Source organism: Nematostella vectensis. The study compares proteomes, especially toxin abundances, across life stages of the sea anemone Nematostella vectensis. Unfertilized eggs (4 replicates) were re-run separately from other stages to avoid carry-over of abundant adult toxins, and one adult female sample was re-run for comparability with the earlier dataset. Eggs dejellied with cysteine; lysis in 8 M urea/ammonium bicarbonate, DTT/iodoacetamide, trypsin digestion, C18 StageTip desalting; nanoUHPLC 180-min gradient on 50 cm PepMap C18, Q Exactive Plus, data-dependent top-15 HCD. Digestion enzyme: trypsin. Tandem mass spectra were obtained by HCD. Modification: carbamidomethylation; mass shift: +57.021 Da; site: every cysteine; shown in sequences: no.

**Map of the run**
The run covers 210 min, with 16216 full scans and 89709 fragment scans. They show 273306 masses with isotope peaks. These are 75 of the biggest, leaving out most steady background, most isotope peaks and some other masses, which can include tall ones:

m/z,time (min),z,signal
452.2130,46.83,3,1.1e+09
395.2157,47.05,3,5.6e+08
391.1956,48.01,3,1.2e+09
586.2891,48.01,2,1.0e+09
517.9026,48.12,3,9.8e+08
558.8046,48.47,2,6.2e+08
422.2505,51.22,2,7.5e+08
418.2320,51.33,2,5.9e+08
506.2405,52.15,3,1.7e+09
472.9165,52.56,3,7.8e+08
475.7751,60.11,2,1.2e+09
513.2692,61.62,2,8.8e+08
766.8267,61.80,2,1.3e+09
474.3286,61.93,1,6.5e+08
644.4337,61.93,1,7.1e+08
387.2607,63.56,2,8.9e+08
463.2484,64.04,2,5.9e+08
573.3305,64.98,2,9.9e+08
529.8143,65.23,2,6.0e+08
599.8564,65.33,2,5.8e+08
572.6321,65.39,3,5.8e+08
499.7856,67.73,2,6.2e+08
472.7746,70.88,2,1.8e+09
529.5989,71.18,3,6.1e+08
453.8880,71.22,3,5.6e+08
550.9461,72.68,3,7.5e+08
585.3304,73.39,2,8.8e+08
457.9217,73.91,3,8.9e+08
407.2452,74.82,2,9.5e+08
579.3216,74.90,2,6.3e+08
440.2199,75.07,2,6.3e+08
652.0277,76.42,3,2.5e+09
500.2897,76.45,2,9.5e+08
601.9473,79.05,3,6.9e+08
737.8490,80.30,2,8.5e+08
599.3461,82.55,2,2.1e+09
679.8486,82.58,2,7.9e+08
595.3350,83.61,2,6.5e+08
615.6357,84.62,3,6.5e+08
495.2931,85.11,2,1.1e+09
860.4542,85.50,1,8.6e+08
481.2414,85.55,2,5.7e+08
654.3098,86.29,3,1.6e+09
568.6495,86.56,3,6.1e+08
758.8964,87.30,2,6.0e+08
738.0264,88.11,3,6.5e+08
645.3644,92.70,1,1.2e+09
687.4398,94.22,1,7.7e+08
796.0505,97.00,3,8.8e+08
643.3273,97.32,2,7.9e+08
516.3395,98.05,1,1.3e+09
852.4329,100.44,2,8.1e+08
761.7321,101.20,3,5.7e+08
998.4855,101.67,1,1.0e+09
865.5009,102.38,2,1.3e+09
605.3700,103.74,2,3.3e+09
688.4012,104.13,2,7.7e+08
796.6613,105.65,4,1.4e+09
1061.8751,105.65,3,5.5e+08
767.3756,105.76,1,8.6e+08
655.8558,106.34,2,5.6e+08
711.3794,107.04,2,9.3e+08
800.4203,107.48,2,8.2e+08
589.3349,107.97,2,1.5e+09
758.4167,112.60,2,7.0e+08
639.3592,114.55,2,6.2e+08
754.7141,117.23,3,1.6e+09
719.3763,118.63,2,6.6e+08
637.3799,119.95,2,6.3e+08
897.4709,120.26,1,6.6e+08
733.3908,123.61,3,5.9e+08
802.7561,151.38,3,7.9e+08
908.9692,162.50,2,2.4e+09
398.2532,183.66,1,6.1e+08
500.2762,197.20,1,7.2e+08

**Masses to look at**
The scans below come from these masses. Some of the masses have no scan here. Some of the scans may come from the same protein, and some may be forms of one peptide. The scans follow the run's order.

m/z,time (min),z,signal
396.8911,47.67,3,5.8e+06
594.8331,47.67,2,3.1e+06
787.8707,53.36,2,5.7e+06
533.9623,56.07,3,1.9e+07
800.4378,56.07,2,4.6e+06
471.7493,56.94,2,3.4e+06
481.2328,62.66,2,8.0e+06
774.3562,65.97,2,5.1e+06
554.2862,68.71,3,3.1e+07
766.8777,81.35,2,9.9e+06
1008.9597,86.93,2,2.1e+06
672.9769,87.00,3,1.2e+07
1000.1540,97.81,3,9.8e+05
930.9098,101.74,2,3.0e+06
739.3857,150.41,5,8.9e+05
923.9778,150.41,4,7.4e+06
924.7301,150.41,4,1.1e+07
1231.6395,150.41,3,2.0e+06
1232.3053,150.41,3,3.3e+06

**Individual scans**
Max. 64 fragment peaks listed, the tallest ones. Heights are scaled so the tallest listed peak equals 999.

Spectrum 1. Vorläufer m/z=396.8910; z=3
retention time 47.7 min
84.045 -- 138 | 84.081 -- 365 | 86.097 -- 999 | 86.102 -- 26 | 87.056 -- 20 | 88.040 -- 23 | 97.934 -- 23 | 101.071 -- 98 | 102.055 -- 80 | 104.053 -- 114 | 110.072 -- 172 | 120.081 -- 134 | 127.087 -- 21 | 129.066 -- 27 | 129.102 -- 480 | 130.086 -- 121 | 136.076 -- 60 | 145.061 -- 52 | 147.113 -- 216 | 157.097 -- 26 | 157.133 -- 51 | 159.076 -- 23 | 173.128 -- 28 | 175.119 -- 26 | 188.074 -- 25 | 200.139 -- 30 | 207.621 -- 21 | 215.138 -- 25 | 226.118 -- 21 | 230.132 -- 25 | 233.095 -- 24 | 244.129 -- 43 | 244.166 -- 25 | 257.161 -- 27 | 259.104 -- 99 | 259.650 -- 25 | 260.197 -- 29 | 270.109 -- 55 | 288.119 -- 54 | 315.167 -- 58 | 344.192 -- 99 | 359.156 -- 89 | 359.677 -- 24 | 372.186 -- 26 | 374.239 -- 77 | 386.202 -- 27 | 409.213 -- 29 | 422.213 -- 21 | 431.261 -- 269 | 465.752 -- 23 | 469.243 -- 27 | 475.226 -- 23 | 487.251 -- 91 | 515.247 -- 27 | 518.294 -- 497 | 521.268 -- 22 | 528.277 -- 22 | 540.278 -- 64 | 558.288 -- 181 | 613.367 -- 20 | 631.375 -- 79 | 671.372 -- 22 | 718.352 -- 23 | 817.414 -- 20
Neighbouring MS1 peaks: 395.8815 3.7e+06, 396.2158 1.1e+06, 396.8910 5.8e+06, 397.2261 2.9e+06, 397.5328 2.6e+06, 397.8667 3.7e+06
Peptide: AKDTAALSGGGLK
P(correct): 0.99
Explained peaks: immonium K-17 = 84.081, immonium L/I = 86.097, immonium D = 88.040, y1-18 = 129.102, y1-17 = 130.086, SG internal = 145.061, y1 = 147.113, b2 = 200.139, y5-17^2 = 207.621, b5^2 = 244.129, SGGG internal = 259.104, y6^2 = 259.650, y2 = 260.197, DTA-18 internal = 270.109, DTA internal = 288.119, b3 = 315.167, DTAA internal = 359.156, y4 = 374.239, y5 = 431.261, b5-18 = 469.243, b5 = 487.251, y6 = 518.294, b6-18 = 540.278, b6 = 558.288, y7-18 = 613.367, y7 = 631.375, b7 = 671.372

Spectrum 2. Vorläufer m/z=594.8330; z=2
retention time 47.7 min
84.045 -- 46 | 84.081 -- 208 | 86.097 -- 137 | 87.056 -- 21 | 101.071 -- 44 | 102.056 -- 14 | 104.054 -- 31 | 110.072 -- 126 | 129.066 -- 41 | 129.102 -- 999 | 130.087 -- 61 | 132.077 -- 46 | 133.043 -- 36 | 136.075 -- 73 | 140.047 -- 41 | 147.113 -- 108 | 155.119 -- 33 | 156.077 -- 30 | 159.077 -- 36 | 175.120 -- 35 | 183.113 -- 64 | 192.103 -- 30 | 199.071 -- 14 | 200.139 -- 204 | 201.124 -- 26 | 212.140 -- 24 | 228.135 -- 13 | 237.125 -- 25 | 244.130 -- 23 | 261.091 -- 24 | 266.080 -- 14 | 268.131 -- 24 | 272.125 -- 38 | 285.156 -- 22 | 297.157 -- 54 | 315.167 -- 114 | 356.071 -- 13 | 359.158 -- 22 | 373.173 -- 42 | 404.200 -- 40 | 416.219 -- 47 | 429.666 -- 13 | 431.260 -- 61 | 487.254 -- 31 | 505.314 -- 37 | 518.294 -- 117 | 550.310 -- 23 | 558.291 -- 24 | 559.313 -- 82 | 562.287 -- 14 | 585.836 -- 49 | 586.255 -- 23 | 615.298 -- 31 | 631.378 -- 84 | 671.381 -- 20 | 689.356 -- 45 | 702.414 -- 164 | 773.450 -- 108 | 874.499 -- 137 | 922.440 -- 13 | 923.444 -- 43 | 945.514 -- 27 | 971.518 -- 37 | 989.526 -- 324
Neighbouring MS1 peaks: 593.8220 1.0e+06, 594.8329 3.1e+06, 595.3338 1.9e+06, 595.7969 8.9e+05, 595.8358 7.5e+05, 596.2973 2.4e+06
The same neutral mass as scan 1, at another charge and at about the same time. The peaks in common include that scan's b3, b5, b6, b7, y1, y5, y6 and y7.
Peptide: AKDTAALSGGGLK
P(correct): 0.99
Explained peaks: immonium K-17 = 84.081, immonium L/I = 86.097, y1-18 = 129.102, y1-17 = 130.087, y1 = 147.113, b2-17 = 183.113, b2 = 200.139, LS internal = 201.124, GGL internal = 228.135, KD internal = 244.130, GGGL internal = 285.156, b3-18 = 297.157, b3 = 315.167, DTAA internal = 359.158, b4 = 416.219, y5 = 431.260, b5 = 487.254, y6 = 518.294, y12-18^2 = 550.310, b6 = 558.291, y12^2 = 559.313, y7 = 631.378, b7 = 671.381, y8 = 702.414, y9 = 773.450, y10 = 874.499, y11-18 = 971.518, y11 = 989.526

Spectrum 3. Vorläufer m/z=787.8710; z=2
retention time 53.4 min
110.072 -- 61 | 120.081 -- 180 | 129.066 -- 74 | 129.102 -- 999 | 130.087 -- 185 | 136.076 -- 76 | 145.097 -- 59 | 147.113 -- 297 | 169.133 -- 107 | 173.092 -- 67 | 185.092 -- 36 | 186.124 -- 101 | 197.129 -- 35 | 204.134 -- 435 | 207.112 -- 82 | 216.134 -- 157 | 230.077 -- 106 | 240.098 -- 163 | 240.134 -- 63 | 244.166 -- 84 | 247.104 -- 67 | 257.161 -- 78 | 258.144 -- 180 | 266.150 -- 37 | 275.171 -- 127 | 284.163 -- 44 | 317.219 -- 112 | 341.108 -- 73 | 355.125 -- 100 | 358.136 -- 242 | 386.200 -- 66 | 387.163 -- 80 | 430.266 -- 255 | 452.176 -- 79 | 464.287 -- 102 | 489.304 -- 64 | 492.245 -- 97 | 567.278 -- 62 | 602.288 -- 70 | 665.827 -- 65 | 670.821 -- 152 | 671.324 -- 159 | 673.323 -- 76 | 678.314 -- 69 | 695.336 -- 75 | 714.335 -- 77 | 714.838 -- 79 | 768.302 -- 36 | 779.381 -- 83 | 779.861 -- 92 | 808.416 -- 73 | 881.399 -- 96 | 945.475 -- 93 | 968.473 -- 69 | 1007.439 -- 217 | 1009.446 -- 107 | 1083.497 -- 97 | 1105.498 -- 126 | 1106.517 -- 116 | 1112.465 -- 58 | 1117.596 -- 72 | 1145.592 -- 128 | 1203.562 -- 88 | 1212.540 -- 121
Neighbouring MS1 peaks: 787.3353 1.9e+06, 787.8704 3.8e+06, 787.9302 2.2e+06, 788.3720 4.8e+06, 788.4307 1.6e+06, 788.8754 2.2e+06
Peptide: FSKEDSNSTDFIGK
P(correct): 0.99
Explained peaks: immonium F = 120.081, y1-18 = 129.102, y1-17 = 130.087, y1 = 147.113, y2-18 = 186.124, y2 = 204.134, a2 = 207.112, y3 = 317.219, y4 = 464.287, b4 = 492.245, y12^2 = 670.821, y12^2 M+1 = 671.324, y13^2 = 714.335, y13^2 M+1 = 714.838, y9 = 968.473, y10 = 1083.497, y11 = 1212.540

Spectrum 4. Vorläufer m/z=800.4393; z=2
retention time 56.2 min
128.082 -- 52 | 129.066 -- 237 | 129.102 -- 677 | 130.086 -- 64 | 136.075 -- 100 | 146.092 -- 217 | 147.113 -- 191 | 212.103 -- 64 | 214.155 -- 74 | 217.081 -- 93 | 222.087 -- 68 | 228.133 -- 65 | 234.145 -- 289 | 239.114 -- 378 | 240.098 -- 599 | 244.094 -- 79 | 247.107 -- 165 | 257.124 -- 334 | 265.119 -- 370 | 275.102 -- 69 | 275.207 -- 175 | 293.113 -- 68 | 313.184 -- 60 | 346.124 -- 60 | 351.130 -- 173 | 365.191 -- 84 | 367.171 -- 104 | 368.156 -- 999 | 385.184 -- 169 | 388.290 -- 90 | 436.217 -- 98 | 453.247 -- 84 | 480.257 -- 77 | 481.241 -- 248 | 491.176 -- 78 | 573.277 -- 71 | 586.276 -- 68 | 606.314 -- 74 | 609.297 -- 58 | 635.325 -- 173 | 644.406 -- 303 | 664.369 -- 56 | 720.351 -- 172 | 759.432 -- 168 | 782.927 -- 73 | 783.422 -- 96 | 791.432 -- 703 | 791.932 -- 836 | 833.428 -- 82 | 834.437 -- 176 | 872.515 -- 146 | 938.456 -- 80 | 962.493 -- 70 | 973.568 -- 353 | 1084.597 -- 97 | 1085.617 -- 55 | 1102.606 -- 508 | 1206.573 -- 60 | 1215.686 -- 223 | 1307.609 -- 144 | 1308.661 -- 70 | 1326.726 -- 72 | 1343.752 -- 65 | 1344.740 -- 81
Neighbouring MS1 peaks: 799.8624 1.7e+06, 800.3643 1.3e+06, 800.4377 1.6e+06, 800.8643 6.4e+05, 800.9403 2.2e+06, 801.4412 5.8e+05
Peptide: QQQIETLDQQLKK
P(correct): 0.99
Explained peaks: y1-18 = 129.102, y1-17 = 130.086, y1 = 147.113, b2-18 = 239.114, b2-17 = 240.098, DQ internal = 244.094, b2 = 257.124, y2 = 275.207, b3-18 = 367.171, b3-17 = 368.156, b3 = 385.184, y3 = 388.290, b4-18 = 480.257, b4-17 = 481.241, b5-18 = 609.297, y5 = 644.406, y6 = 759.432, prec-18^2 = 791.432, prec-17^2 = 791.932, y7 = 872.515, b8-18 = 938.456, y8 = 973.568, y9-18 = 1084.597, y9 = 1102.606, y10 = 1215.686, y11-17 = 1326.726, y11 = 1343.752

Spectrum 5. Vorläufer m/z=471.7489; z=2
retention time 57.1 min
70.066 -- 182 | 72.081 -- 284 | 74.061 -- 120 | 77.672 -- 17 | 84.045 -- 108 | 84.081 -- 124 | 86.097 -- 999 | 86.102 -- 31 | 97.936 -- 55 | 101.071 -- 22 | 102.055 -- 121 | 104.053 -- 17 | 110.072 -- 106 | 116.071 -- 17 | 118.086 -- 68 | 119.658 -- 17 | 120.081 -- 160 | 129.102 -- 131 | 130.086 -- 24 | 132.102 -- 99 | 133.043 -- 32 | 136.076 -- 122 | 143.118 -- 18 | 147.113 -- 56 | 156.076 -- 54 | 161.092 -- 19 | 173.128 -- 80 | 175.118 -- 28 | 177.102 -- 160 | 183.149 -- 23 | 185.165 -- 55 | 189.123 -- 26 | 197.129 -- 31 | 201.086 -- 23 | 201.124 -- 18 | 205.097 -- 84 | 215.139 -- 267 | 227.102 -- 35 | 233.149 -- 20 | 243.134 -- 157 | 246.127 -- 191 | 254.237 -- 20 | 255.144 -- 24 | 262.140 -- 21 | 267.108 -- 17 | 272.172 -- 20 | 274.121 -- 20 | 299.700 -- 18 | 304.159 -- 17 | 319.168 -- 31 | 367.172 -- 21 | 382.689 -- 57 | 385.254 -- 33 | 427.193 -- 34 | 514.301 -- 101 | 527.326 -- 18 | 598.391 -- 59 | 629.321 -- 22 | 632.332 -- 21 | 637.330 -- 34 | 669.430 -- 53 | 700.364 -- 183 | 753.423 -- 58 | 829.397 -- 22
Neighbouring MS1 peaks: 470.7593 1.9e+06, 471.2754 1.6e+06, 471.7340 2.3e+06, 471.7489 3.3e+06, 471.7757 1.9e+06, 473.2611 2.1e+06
Peptide: LEADELPR
P(correct): 0.98
Explained peaks: immonium P = 70.066, immonium E-18 = 84.045, immonium L/I = 86.097, immonium E = 102.055, y1 = 175.118, a2 = 215.139, b2 = 243.134, y2-17 = 255.144, y2 = 272.172, y3 = 385.254, y4 = 514.301, y5 = 629.321, y6 = 700.364, y7 = 829.397

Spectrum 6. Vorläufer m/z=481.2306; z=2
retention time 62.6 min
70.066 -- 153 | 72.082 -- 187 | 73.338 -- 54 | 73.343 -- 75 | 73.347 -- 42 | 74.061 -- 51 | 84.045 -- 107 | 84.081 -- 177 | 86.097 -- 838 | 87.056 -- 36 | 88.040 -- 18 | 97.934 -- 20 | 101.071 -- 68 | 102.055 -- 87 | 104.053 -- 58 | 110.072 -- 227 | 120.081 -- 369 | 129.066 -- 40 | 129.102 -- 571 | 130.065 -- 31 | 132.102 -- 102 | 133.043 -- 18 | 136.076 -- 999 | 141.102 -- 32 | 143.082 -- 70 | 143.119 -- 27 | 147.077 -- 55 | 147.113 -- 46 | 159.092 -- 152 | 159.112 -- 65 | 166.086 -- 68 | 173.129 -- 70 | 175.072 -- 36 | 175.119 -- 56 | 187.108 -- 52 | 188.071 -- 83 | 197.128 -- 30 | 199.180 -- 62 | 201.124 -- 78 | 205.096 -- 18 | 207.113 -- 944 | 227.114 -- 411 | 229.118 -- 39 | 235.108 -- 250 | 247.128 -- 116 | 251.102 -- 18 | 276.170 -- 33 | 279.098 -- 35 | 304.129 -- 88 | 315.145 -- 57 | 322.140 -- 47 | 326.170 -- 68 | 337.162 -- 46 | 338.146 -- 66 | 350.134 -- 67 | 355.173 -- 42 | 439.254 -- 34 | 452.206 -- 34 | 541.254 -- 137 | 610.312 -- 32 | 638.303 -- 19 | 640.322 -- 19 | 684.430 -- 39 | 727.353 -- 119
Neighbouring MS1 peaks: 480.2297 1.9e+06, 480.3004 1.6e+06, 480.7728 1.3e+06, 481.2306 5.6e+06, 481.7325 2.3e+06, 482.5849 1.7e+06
Peptide: AYSVWQHA
P(correct): 0.99
Explained peaks: immonium V = 72.082, immonium Q-17 = 84.045, immonium Q = 101.071, immonium H = 110.072, immonium Y = 136.076, immonium W = 159.092, SV-28 internal = 159.112, SV internal = 187.108, a2 = 207.113, y2 = 227.114, b2 = 235.108, YS internal = 251.102, b3-18 = 304.129, WQ internal = 315.145, b3 = 322.140, y3-18 = 337.162, y3-17 = 338.146, y3 = 355.173, WQH internal = 452.206, y4 = 541.254, y5 = 640.322, y6 = 727.353

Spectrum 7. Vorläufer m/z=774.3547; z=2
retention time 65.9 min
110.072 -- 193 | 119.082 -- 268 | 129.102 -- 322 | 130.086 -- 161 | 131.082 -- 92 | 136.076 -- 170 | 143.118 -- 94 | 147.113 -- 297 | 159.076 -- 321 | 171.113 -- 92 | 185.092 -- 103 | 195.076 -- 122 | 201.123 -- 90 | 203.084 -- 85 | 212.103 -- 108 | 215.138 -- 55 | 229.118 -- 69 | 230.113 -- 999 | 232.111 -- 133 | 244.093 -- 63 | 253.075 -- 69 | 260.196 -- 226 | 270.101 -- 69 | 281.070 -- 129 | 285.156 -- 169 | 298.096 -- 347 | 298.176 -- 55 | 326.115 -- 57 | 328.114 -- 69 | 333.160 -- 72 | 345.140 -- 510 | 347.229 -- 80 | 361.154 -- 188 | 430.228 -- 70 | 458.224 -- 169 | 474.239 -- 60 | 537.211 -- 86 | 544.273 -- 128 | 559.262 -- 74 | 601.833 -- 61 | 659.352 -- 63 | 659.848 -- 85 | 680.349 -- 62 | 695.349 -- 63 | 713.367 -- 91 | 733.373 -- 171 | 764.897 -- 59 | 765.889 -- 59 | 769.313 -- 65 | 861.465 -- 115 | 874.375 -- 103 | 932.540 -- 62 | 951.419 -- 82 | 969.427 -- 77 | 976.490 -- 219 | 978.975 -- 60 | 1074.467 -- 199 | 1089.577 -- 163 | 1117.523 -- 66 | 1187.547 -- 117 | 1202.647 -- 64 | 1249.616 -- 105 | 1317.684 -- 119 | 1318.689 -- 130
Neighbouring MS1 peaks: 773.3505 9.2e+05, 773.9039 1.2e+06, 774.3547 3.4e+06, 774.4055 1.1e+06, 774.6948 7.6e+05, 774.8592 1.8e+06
Peptide: SAAMLSNAEEHTSLS
P(correct): 0.85
Explained peaks: immonium H = 110.072, a2 = 131.082, b2 = 159.076, y2-18 = 201.123, b3-18 = 212.103, b3 = 230.113, a4 = 333.160, b4 = 361.154, b5 = 474.239, y5 = 544.273, y9-18 = 969.427, y10 = 1074.467, y11 = 1187.547

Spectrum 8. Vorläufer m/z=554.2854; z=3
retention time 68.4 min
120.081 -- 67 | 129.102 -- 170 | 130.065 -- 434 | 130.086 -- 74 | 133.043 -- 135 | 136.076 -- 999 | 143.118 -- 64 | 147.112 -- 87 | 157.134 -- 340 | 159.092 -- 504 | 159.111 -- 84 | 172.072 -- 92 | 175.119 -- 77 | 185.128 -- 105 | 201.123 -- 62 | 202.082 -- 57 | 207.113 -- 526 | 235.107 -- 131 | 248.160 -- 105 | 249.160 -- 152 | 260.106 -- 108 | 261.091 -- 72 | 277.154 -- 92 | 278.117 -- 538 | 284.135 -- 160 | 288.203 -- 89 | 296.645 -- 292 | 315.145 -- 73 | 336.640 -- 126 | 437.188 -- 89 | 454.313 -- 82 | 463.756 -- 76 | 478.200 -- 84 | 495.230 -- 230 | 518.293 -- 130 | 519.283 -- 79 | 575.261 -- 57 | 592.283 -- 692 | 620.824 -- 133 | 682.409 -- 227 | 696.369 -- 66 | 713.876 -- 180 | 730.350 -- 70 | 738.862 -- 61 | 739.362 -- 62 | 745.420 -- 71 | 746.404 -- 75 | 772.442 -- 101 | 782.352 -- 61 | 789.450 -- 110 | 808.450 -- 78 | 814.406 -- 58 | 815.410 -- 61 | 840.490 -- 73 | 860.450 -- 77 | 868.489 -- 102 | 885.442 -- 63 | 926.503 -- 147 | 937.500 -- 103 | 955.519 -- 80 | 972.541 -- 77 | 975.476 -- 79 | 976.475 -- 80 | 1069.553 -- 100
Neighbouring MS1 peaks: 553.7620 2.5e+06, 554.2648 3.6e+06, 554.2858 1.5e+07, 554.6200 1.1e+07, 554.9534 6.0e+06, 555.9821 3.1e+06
Peptide: AYSVWQHAQQTLTK
P(correct): 0.90
Explained peaks: y1-18 = 129.102, y1-17 = 130.086, immonium Y = 136.076, y1 = 147.112, immonium W = 159.092, a2 = 207.113, b2 = 235.107, y2 = 248.160, y8^2 = 463.756, y10^2 = 620.824, y12^2 = 713.876, y7 = 789.450, y8 = 926.503

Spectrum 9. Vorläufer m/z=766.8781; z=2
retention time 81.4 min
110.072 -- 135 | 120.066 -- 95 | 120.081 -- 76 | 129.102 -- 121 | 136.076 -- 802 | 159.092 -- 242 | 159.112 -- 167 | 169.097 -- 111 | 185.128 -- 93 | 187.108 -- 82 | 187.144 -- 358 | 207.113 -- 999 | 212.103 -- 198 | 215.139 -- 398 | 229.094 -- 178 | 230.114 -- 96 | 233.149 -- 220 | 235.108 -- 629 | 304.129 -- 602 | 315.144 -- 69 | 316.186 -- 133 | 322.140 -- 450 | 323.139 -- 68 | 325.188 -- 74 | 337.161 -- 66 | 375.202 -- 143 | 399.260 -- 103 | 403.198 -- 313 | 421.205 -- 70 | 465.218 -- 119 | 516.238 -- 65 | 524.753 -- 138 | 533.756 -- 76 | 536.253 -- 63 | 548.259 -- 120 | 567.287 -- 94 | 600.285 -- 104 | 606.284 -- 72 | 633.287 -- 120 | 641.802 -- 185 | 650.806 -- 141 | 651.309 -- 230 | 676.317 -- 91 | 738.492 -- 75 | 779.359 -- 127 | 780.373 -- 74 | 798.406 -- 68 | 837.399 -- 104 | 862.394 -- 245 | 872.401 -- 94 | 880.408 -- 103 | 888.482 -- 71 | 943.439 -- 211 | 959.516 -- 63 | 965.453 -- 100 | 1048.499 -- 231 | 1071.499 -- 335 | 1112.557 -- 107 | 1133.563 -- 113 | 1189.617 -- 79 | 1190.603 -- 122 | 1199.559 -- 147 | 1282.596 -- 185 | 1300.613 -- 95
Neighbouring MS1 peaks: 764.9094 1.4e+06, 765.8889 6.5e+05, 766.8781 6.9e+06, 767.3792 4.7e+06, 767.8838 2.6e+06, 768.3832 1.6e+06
Against scan 8, this peptide measures about 128.09 Da lighter. Recurring here: that scan's b2. Moved by the same mass: that scan's y2 to 120.066 (y1 here), y8 to 798.406 (y7 here).
Peptide: AYSVWQHAQQTLT
P(correct): 0.99
Explained peaks: immonium H = 110.072, y1 = 120.066, immonium Y = 136.076, immonium W = 159.092, SV-28 internal = 159.112, SV-18 internal = 169.097, SV internal = 187.108, a2 = 207.113, QT-18 internal = 212.103, y2-18 = 215.139, QT internal = 230.114, y2 = 233.149, b2 = 235.108, b3-18 = 304.129, WQ internal = 315.144, y3-18 = 316.186, b3 = 322.140, QHA internal = 337.161, b4-18 = 403.198, b4 = 421.205, QHAQ internal = 465.218, b9^2 = 536.253, y9-17^2 = 548.259, b10^2 = 600.285, b11-18^2 = 641.802, b11^2 = 650.806, y7 = 798.406, b7 = 872.401, b8 = 943.439, b9 = 1071.499, y9 = 1112.557, b10 = 1199.559, b11-18 = 1282.596, b11 = 1300.613

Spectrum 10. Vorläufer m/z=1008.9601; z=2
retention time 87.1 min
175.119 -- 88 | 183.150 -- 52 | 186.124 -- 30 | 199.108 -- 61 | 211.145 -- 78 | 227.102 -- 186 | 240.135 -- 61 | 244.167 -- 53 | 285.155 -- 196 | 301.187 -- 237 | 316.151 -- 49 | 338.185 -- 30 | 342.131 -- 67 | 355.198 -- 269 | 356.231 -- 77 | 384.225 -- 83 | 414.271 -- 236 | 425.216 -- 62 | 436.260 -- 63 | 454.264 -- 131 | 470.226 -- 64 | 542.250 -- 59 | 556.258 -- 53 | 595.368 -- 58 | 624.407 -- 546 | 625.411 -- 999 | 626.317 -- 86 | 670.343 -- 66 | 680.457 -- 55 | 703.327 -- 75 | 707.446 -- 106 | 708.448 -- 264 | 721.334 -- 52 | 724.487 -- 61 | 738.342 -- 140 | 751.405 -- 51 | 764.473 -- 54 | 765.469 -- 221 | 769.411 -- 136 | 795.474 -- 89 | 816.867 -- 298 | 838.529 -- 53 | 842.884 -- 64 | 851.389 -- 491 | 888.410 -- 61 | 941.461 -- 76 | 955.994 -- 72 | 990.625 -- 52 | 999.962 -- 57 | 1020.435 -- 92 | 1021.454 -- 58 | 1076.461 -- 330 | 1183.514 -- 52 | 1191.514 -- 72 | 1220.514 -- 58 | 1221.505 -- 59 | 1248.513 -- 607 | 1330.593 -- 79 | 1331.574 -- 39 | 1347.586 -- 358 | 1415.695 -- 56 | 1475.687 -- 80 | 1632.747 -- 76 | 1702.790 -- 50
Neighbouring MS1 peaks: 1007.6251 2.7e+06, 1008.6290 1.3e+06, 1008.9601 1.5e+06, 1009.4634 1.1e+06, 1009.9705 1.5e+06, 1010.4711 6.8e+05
Peptide: VTDPEKVGDGMNAFMSYR
P(correct): 0.99
Explained peaks: y1 = 175.119, b3 = 316.151, y2 = 338.185, DPE internal = 342.131, PEK internal = 355.198, y3 = 425.216, PEKV internal = 454.264, DPEK internal = 470.226, b5 = 542.250, y4 = 556.258, PEKVGD internal = 626.317, b6 = 670.343, y5 = 703.327, y13^2 = 738.342, b7-18 = 751.405, b7 = 769.411, y15-17^2 = 842.884, y15^2 = 851.389, y7 = 888.410, b9 = 941.461, prec-18^2 = 999.962, y9 = 1076.461, y10 = 1191.514, y11 = 1248.513, y12 = 1347.586, y13 = 1475.687

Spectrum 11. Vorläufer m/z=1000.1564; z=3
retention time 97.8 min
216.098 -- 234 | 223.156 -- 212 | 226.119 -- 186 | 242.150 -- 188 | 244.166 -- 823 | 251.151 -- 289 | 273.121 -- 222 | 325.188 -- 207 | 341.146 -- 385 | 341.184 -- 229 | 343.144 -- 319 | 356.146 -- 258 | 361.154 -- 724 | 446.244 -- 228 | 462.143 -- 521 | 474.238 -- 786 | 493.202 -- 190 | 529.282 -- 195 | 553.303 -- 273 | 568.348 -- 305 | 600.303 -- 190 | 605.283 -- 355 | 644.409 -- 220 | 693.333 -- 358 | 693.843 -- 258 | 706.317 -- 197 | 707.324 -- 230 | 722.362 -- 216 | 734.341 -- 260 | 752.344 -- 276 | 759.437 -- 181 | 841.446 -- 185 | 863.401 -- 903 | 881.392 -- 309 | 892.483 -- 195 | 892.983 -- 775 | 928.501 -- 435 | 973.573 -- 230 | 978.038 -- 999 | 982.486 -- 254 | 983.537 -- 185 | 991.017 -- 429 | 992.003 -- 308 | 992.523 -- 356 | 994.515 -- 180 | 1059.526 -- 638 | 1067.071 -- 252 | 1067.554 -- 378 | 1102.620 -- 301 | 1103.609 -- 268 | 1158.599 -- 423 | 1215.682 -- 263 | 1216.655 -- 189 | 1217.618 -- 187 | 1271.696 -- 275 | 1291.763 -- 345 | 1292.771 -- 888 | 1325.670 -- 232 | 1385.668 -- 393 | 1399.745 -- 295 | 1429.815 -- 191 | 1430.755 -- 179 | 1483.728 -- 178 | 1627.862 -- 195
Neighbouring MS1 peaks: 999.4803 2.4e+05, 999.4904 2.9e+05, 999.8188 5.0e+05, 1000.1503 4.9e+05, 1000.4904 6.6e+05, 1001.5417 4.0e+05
Peptide: MSESDQWFEEKQQQIETLDQQLKK via the M+2 peak
P(correct): 0.75
Explained peaks: y5 = 644.409, y6 = 759.437, y8 = 973.573, y17^2 = 1067.071, y9 = 1102.620, y10 = 1215.682

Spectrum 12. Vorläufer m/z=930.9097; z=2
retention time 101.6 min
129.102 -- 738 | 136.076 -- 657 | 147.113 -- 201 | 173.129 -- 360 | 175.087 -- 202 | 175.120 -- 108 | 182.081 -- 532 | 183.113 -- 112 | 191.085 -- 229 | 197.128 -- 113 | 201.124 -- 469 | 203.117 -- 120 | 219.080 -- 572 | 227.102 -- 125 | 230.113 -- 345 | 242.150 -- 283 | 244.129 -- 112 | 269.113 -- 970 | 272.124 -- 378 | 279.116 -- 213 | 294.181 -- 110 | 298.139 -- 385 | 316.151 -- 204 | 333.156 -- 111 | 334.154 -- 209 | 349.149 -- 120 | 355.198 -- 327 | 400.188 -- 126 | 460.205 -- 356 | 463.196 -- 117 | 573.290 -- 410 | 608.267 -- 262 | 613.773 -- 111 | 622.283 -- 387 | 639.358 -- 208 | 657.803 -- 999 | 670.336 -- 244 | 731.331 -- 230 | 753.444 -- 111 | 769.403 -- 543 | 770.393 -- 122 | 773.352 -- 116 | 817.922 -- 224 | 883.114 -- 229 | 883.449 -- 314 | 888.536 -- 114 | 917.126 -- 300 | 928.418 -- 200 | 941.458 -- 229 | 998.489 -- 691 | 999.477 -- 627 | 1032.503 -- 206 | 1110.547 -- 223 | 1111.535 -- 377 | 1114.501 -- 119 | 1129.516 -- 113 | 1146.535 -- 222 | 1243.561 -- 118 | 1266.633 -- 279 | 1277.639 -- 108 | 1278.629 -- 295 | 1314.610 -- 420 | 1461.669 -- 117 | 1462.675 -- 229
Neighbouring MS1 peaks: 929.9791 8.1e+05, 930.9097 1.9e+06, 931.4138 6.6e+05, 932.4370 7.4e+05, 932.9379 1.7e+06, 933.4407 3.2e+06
Against scan 10, this peptide measures about 156.10 Da lighter. Shared peaks include scan 10's b3, b6, b7 and b9. Shifted by that mass: scan 10's y2 to 182.081 (y1 here), y3 to 269.113 (y2 here).
Peptide: VTDPEKVGDGMNAFMSY
P(correct): 0.99
Explained peaks: immonium Y = 136.076, a2 = 173.129, y1 = 182.081, b2-18 = 183.113, MS-28 internal = 191.085, b2 = 201.124, MS internal = 219.080, PE internal = 227.102, y2 = 269.113, VGD internal = 272.124, FM internal = 279.116, b3-18 = 298.139, b3 = 316.151, NAF internal = 333.156, PEK internal = 355.198, b12-17^2 = 613.773, b12^2 = 622.283, b13^2 = 657.803, b6 = 670.336, b14^2 = 731.331, b7 = 769.403, b9 = 941.458, b10 = 998.489, b11 = 1129.516, b12 = 1243.561, b13 = 1314.610, b14 = 1461.669

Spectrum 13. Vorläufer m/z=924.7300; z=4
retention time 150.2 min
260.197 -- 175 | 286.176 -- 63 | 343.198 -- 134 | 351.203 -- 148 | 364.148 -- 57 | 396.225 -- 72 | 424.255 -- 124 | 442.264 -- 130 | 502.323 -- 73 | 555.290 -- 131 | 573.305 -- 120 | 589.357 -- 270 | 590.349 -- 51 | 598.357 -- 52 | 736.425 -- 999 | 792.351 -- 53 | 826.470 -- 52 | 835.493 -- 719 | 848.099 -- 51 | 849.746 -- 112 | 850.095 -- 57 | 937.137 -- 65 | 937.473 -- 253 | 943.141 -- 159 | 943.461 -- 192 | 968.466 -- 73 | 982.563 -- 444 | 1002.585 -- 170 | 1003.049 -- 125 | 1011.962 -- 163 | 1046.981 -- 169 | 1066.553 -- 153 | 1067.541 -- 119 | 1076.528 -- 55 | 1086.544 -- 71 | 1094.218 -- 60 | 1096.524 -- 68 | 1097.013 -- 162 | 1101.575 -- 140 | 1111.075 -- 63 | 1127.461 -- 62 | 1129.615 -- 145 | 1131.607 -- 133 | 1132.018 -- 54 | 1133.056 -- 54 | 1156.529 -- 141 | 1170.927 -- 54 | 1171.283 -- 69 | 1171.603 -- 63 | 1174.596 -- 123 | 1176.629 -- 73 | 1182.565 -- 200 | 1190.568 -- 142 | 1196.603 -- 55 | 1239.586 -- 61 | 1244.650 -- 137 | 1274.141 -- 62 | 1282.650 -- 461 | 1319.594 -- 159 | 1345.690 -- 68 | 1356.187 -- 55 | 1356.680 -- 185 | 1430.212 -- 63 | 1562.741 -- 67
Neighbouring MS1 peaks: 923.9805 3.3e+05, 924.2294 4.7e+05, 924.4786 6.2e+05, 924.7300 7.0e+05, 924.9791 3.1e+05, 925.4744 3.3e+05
Peptide: ALTQLAEVEEKIEALHVEQSETDFFVFSELLK via the M+3 peak
P(correct): 0.90
Explained peaks: y2 = 260.197, b3 = 286.176, LTQ internal = 343.198, TDF internal = 364.148, b4-18 = 396.225, KIEA internal = 442.264, y4 = 502.323, y5 = 589.357, b6 = 598.357, y6 = 736.425, b8 = 826.470, y7 = 835.493, y8 = 982.563, b19^2 = 1066.553, b10-17 = 1067.541, b20-17^2 = 1101.575, y19-18^2 = 1111.075, y9 = 1129.615, b21^2 = 1174.596, y10 = 1244.650, b23-17^2 = 1274.141, b23^2 = 1282.650, y11 = 1345.690, b24^2 = 1356.187, b24^2 M+1 = 1356.680

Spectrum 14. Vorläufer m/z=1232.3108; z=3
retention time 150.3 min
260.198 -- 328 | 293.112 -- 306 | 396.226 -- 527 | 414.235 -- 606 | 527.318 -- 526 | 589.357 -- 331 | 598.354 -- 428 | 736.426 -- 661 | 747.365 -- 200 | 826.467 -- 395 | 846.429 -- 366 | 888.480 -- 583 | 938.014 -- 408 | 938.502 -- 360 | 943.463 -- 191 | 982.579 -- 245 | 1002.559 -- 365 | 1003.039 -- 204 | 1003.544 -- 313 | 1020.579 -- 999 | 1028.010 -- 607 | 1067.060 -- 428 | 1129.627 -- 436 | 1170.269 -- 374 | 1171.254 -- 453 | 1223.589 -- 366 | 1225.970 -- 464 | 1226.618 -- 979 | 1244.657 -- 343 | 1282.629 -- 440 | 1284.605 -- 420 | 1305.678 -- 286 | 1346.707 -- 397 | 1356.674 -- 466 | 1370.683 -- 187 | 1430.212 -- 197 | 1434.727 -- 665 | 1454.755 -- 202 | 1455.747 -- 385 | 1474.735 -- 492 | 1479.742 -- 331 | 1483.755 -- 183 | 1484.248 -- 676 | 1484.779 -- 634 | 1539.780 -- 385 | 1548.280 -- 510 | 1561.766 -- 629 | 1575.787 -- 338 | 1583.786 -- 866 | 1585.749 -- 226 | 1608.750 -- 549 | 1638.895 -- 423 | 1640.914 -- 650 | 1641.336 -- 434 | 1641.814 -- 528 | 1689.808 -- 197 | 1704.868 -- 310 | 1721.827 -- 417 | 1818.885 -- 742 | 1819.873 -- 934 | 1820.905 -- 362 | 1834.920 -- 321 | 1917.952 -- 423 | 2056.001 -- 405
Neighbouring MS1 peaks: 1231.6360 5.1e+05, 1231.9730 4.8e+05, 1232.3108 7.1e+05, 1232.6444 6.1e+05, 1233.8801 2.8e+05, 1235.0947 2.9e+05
Peptide: ALTQLAEVEEKIEALHVEQSETDFFVFSELLK via the M+2 peak
P(correct): 0.98
Explained peaks: y2 = 260.198, b4-18 = 396.226, b4 = 414.235, b5 = 527.318, y5 = 589.357, b6 = 598.354, y6 = 736.426, b8 = 826.467, b16^2 = 888.480, b17^2 = 938.014, y17^2 = 1028.010, y9 = 1129.627, y30^3 = 1170.269, prec-17^3 = 1225.970, y10 = 1244.657, b23^2 = 1282.629, b13 = 1454.755, b13 M+1 = 1455.747, y12 = 1474.735, y25^2 = 1483.755, y25^2 M+1 = 1484.248, y26-17^2 = 1539.780, y26^2 = 1548.280, y13 = 1561.766, y27^2 = 1583.786, b15 = 1638.895, y15 = 1818.885, y16 = 1917.952

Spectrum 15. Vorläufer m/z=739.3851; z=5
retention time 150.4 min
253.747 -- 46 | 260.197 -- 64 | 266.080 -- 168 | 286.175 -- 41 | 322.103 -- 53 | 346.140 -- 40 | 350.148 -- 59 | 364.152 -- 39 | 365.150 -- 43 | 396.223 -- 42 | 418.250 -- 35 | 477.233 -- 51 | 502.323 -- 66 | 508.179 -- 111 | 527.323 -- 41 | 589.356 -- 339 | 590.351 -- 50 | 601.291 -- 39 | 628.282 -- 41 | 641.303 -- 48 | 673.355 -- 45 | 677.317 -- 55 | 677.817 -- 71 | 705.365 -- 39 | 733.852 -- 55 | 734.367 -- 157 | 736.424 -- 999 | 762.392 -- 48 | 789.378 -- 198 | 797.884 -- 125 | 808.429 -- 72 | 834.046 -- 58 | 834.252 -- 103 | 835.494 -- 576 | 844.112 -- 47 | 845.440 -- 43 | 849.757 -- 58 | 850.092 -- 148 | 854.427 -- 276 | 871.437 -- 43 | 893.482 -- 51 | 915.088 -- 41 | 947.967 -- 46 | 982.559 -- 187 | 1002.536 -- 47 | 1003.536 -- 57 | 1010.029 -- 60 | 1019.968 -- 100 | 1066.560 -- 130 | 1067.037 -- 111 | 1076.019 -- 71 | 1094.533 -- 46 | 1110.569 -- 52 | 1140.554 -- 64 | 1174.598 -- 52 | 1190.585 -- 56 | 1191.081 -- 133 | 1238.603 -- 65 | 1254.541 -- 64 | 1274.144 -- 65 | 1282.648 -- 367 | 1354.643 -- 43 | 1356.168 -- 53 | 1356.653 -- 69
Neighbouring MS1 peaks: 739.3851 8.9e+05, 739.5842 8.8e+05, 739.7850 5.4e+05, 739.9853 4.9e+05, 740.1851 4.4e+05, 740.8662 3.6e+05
Peptide: ALTQLAEVEEKIEALHVEQSETDFFVFSELLK
P(correct): 0.90
Explained peaks: y2 = 260.197, b3 = 286.175, TDF-18 internal = 346.140, TDF internal = 364.152, b4-18 = 396.223, y7^2 = 418.250, FSEL internal = 477.233, y4 = 502.323, b5 = 527.323, y5 = 589.356, y11^2 = 673.355, y6 = 736.424, y7 = 835.494, y8 = 982.559, b18^2 = 1002.536, b19^2 = 1066.560, b21^2 = 1174.598, b23^2 = 1282.648, b24^2 = 1356.168

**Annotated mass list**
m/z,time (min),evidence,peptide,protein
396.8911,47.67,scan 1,AKDTAALSGGGLK,Sorting nexin-2 (A7SW17)
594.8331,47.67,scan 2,AKDTAALSGGGLK,Sorting nexin-2 (A7SW17)
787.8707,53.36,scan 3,FSKEDSNSTDFIGK,Sorting nexin-2 (A7SW17)
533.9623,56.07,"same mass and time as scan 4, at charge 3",QQQIETLDQQLKK,Sorting nexin-2 (A7SW17)
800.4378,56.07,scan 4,QQQIETLDQQLKK,Sorting nexin-2 (A7SW17)
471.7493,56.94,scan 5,LEADELPR,Sorting nexin-2 (A7SW17)
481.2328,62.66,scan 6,AYSVWQHA,Sorting nexin-2 (A7SW17)
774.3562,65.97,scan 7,SAAMLSNAEEHTSLS,Sorting nexin-2 (A7SW17)
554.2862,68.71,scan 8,AYSVWQHAQQTLTK,Sorting nexin-2 (A7SW17)
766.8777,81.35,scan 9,AYSVWQHAQQTLT,Sorting nexin-2 (A7SW17)
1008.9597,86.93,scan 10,VTDPEKVGDGMNAFMSYR,Sorting nexin-2 (A7SW17)
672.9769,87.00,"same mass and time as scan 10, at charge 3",VTDPEKVGDGMNAFMSYR,Sorting nexin-2 (A7SW17)
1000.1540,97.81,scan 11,MSESDQWFEEKQQQIETLDQQLKK via the M+2 peak (uncertain),"Sorting nexin-2 (A7SW17), if the peptide is right"
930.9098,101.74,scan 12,VTDPEKVGDGMNAFMSY,Sorting nexin-2 (A7SW17)
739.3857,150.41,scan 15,ALTQLAEVEEKIEALHVEQSETDFFVFSELLK,Sorting nexin-2 (A7SW17)
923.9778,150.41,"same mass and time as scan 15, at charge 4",ALTQLAEVEEKIEALHVEQSETDFFVFSELLK,Sorting nexin-2 (A7SW17)
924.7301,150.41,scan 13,ALTQLAEVEEKIEALHVEQSETDFFVFSELLK via the M+3 peak,Sorting nexin-2 (A7SW17)
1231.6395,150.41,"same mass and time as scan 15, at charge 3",ALTQLAEVEEKIEALHVEQSETDFFVFSELLK,Sorting nexin-2 (A7SW17)
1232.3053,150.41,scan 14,ALTQLAEVEEKIEALHVEQSETDFFVFSELLK via the M+2 peak,Sorting nexin-2 (A7SW17)

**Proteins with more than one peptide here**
- Scans 1, 2, 3, 4, 5, 6, 7, 8, 9, 10, 12, 13, 14 and 15: 11 peptides of Sorting nexin-2 (NEMVEDRAFT_v1g134716, A7SW17). These scans cover residues 18-35, 93-106, 134-154, 182-194, 219-233, 235-266 and 285-298 of its 391 residues. Scan 11 may belong here too.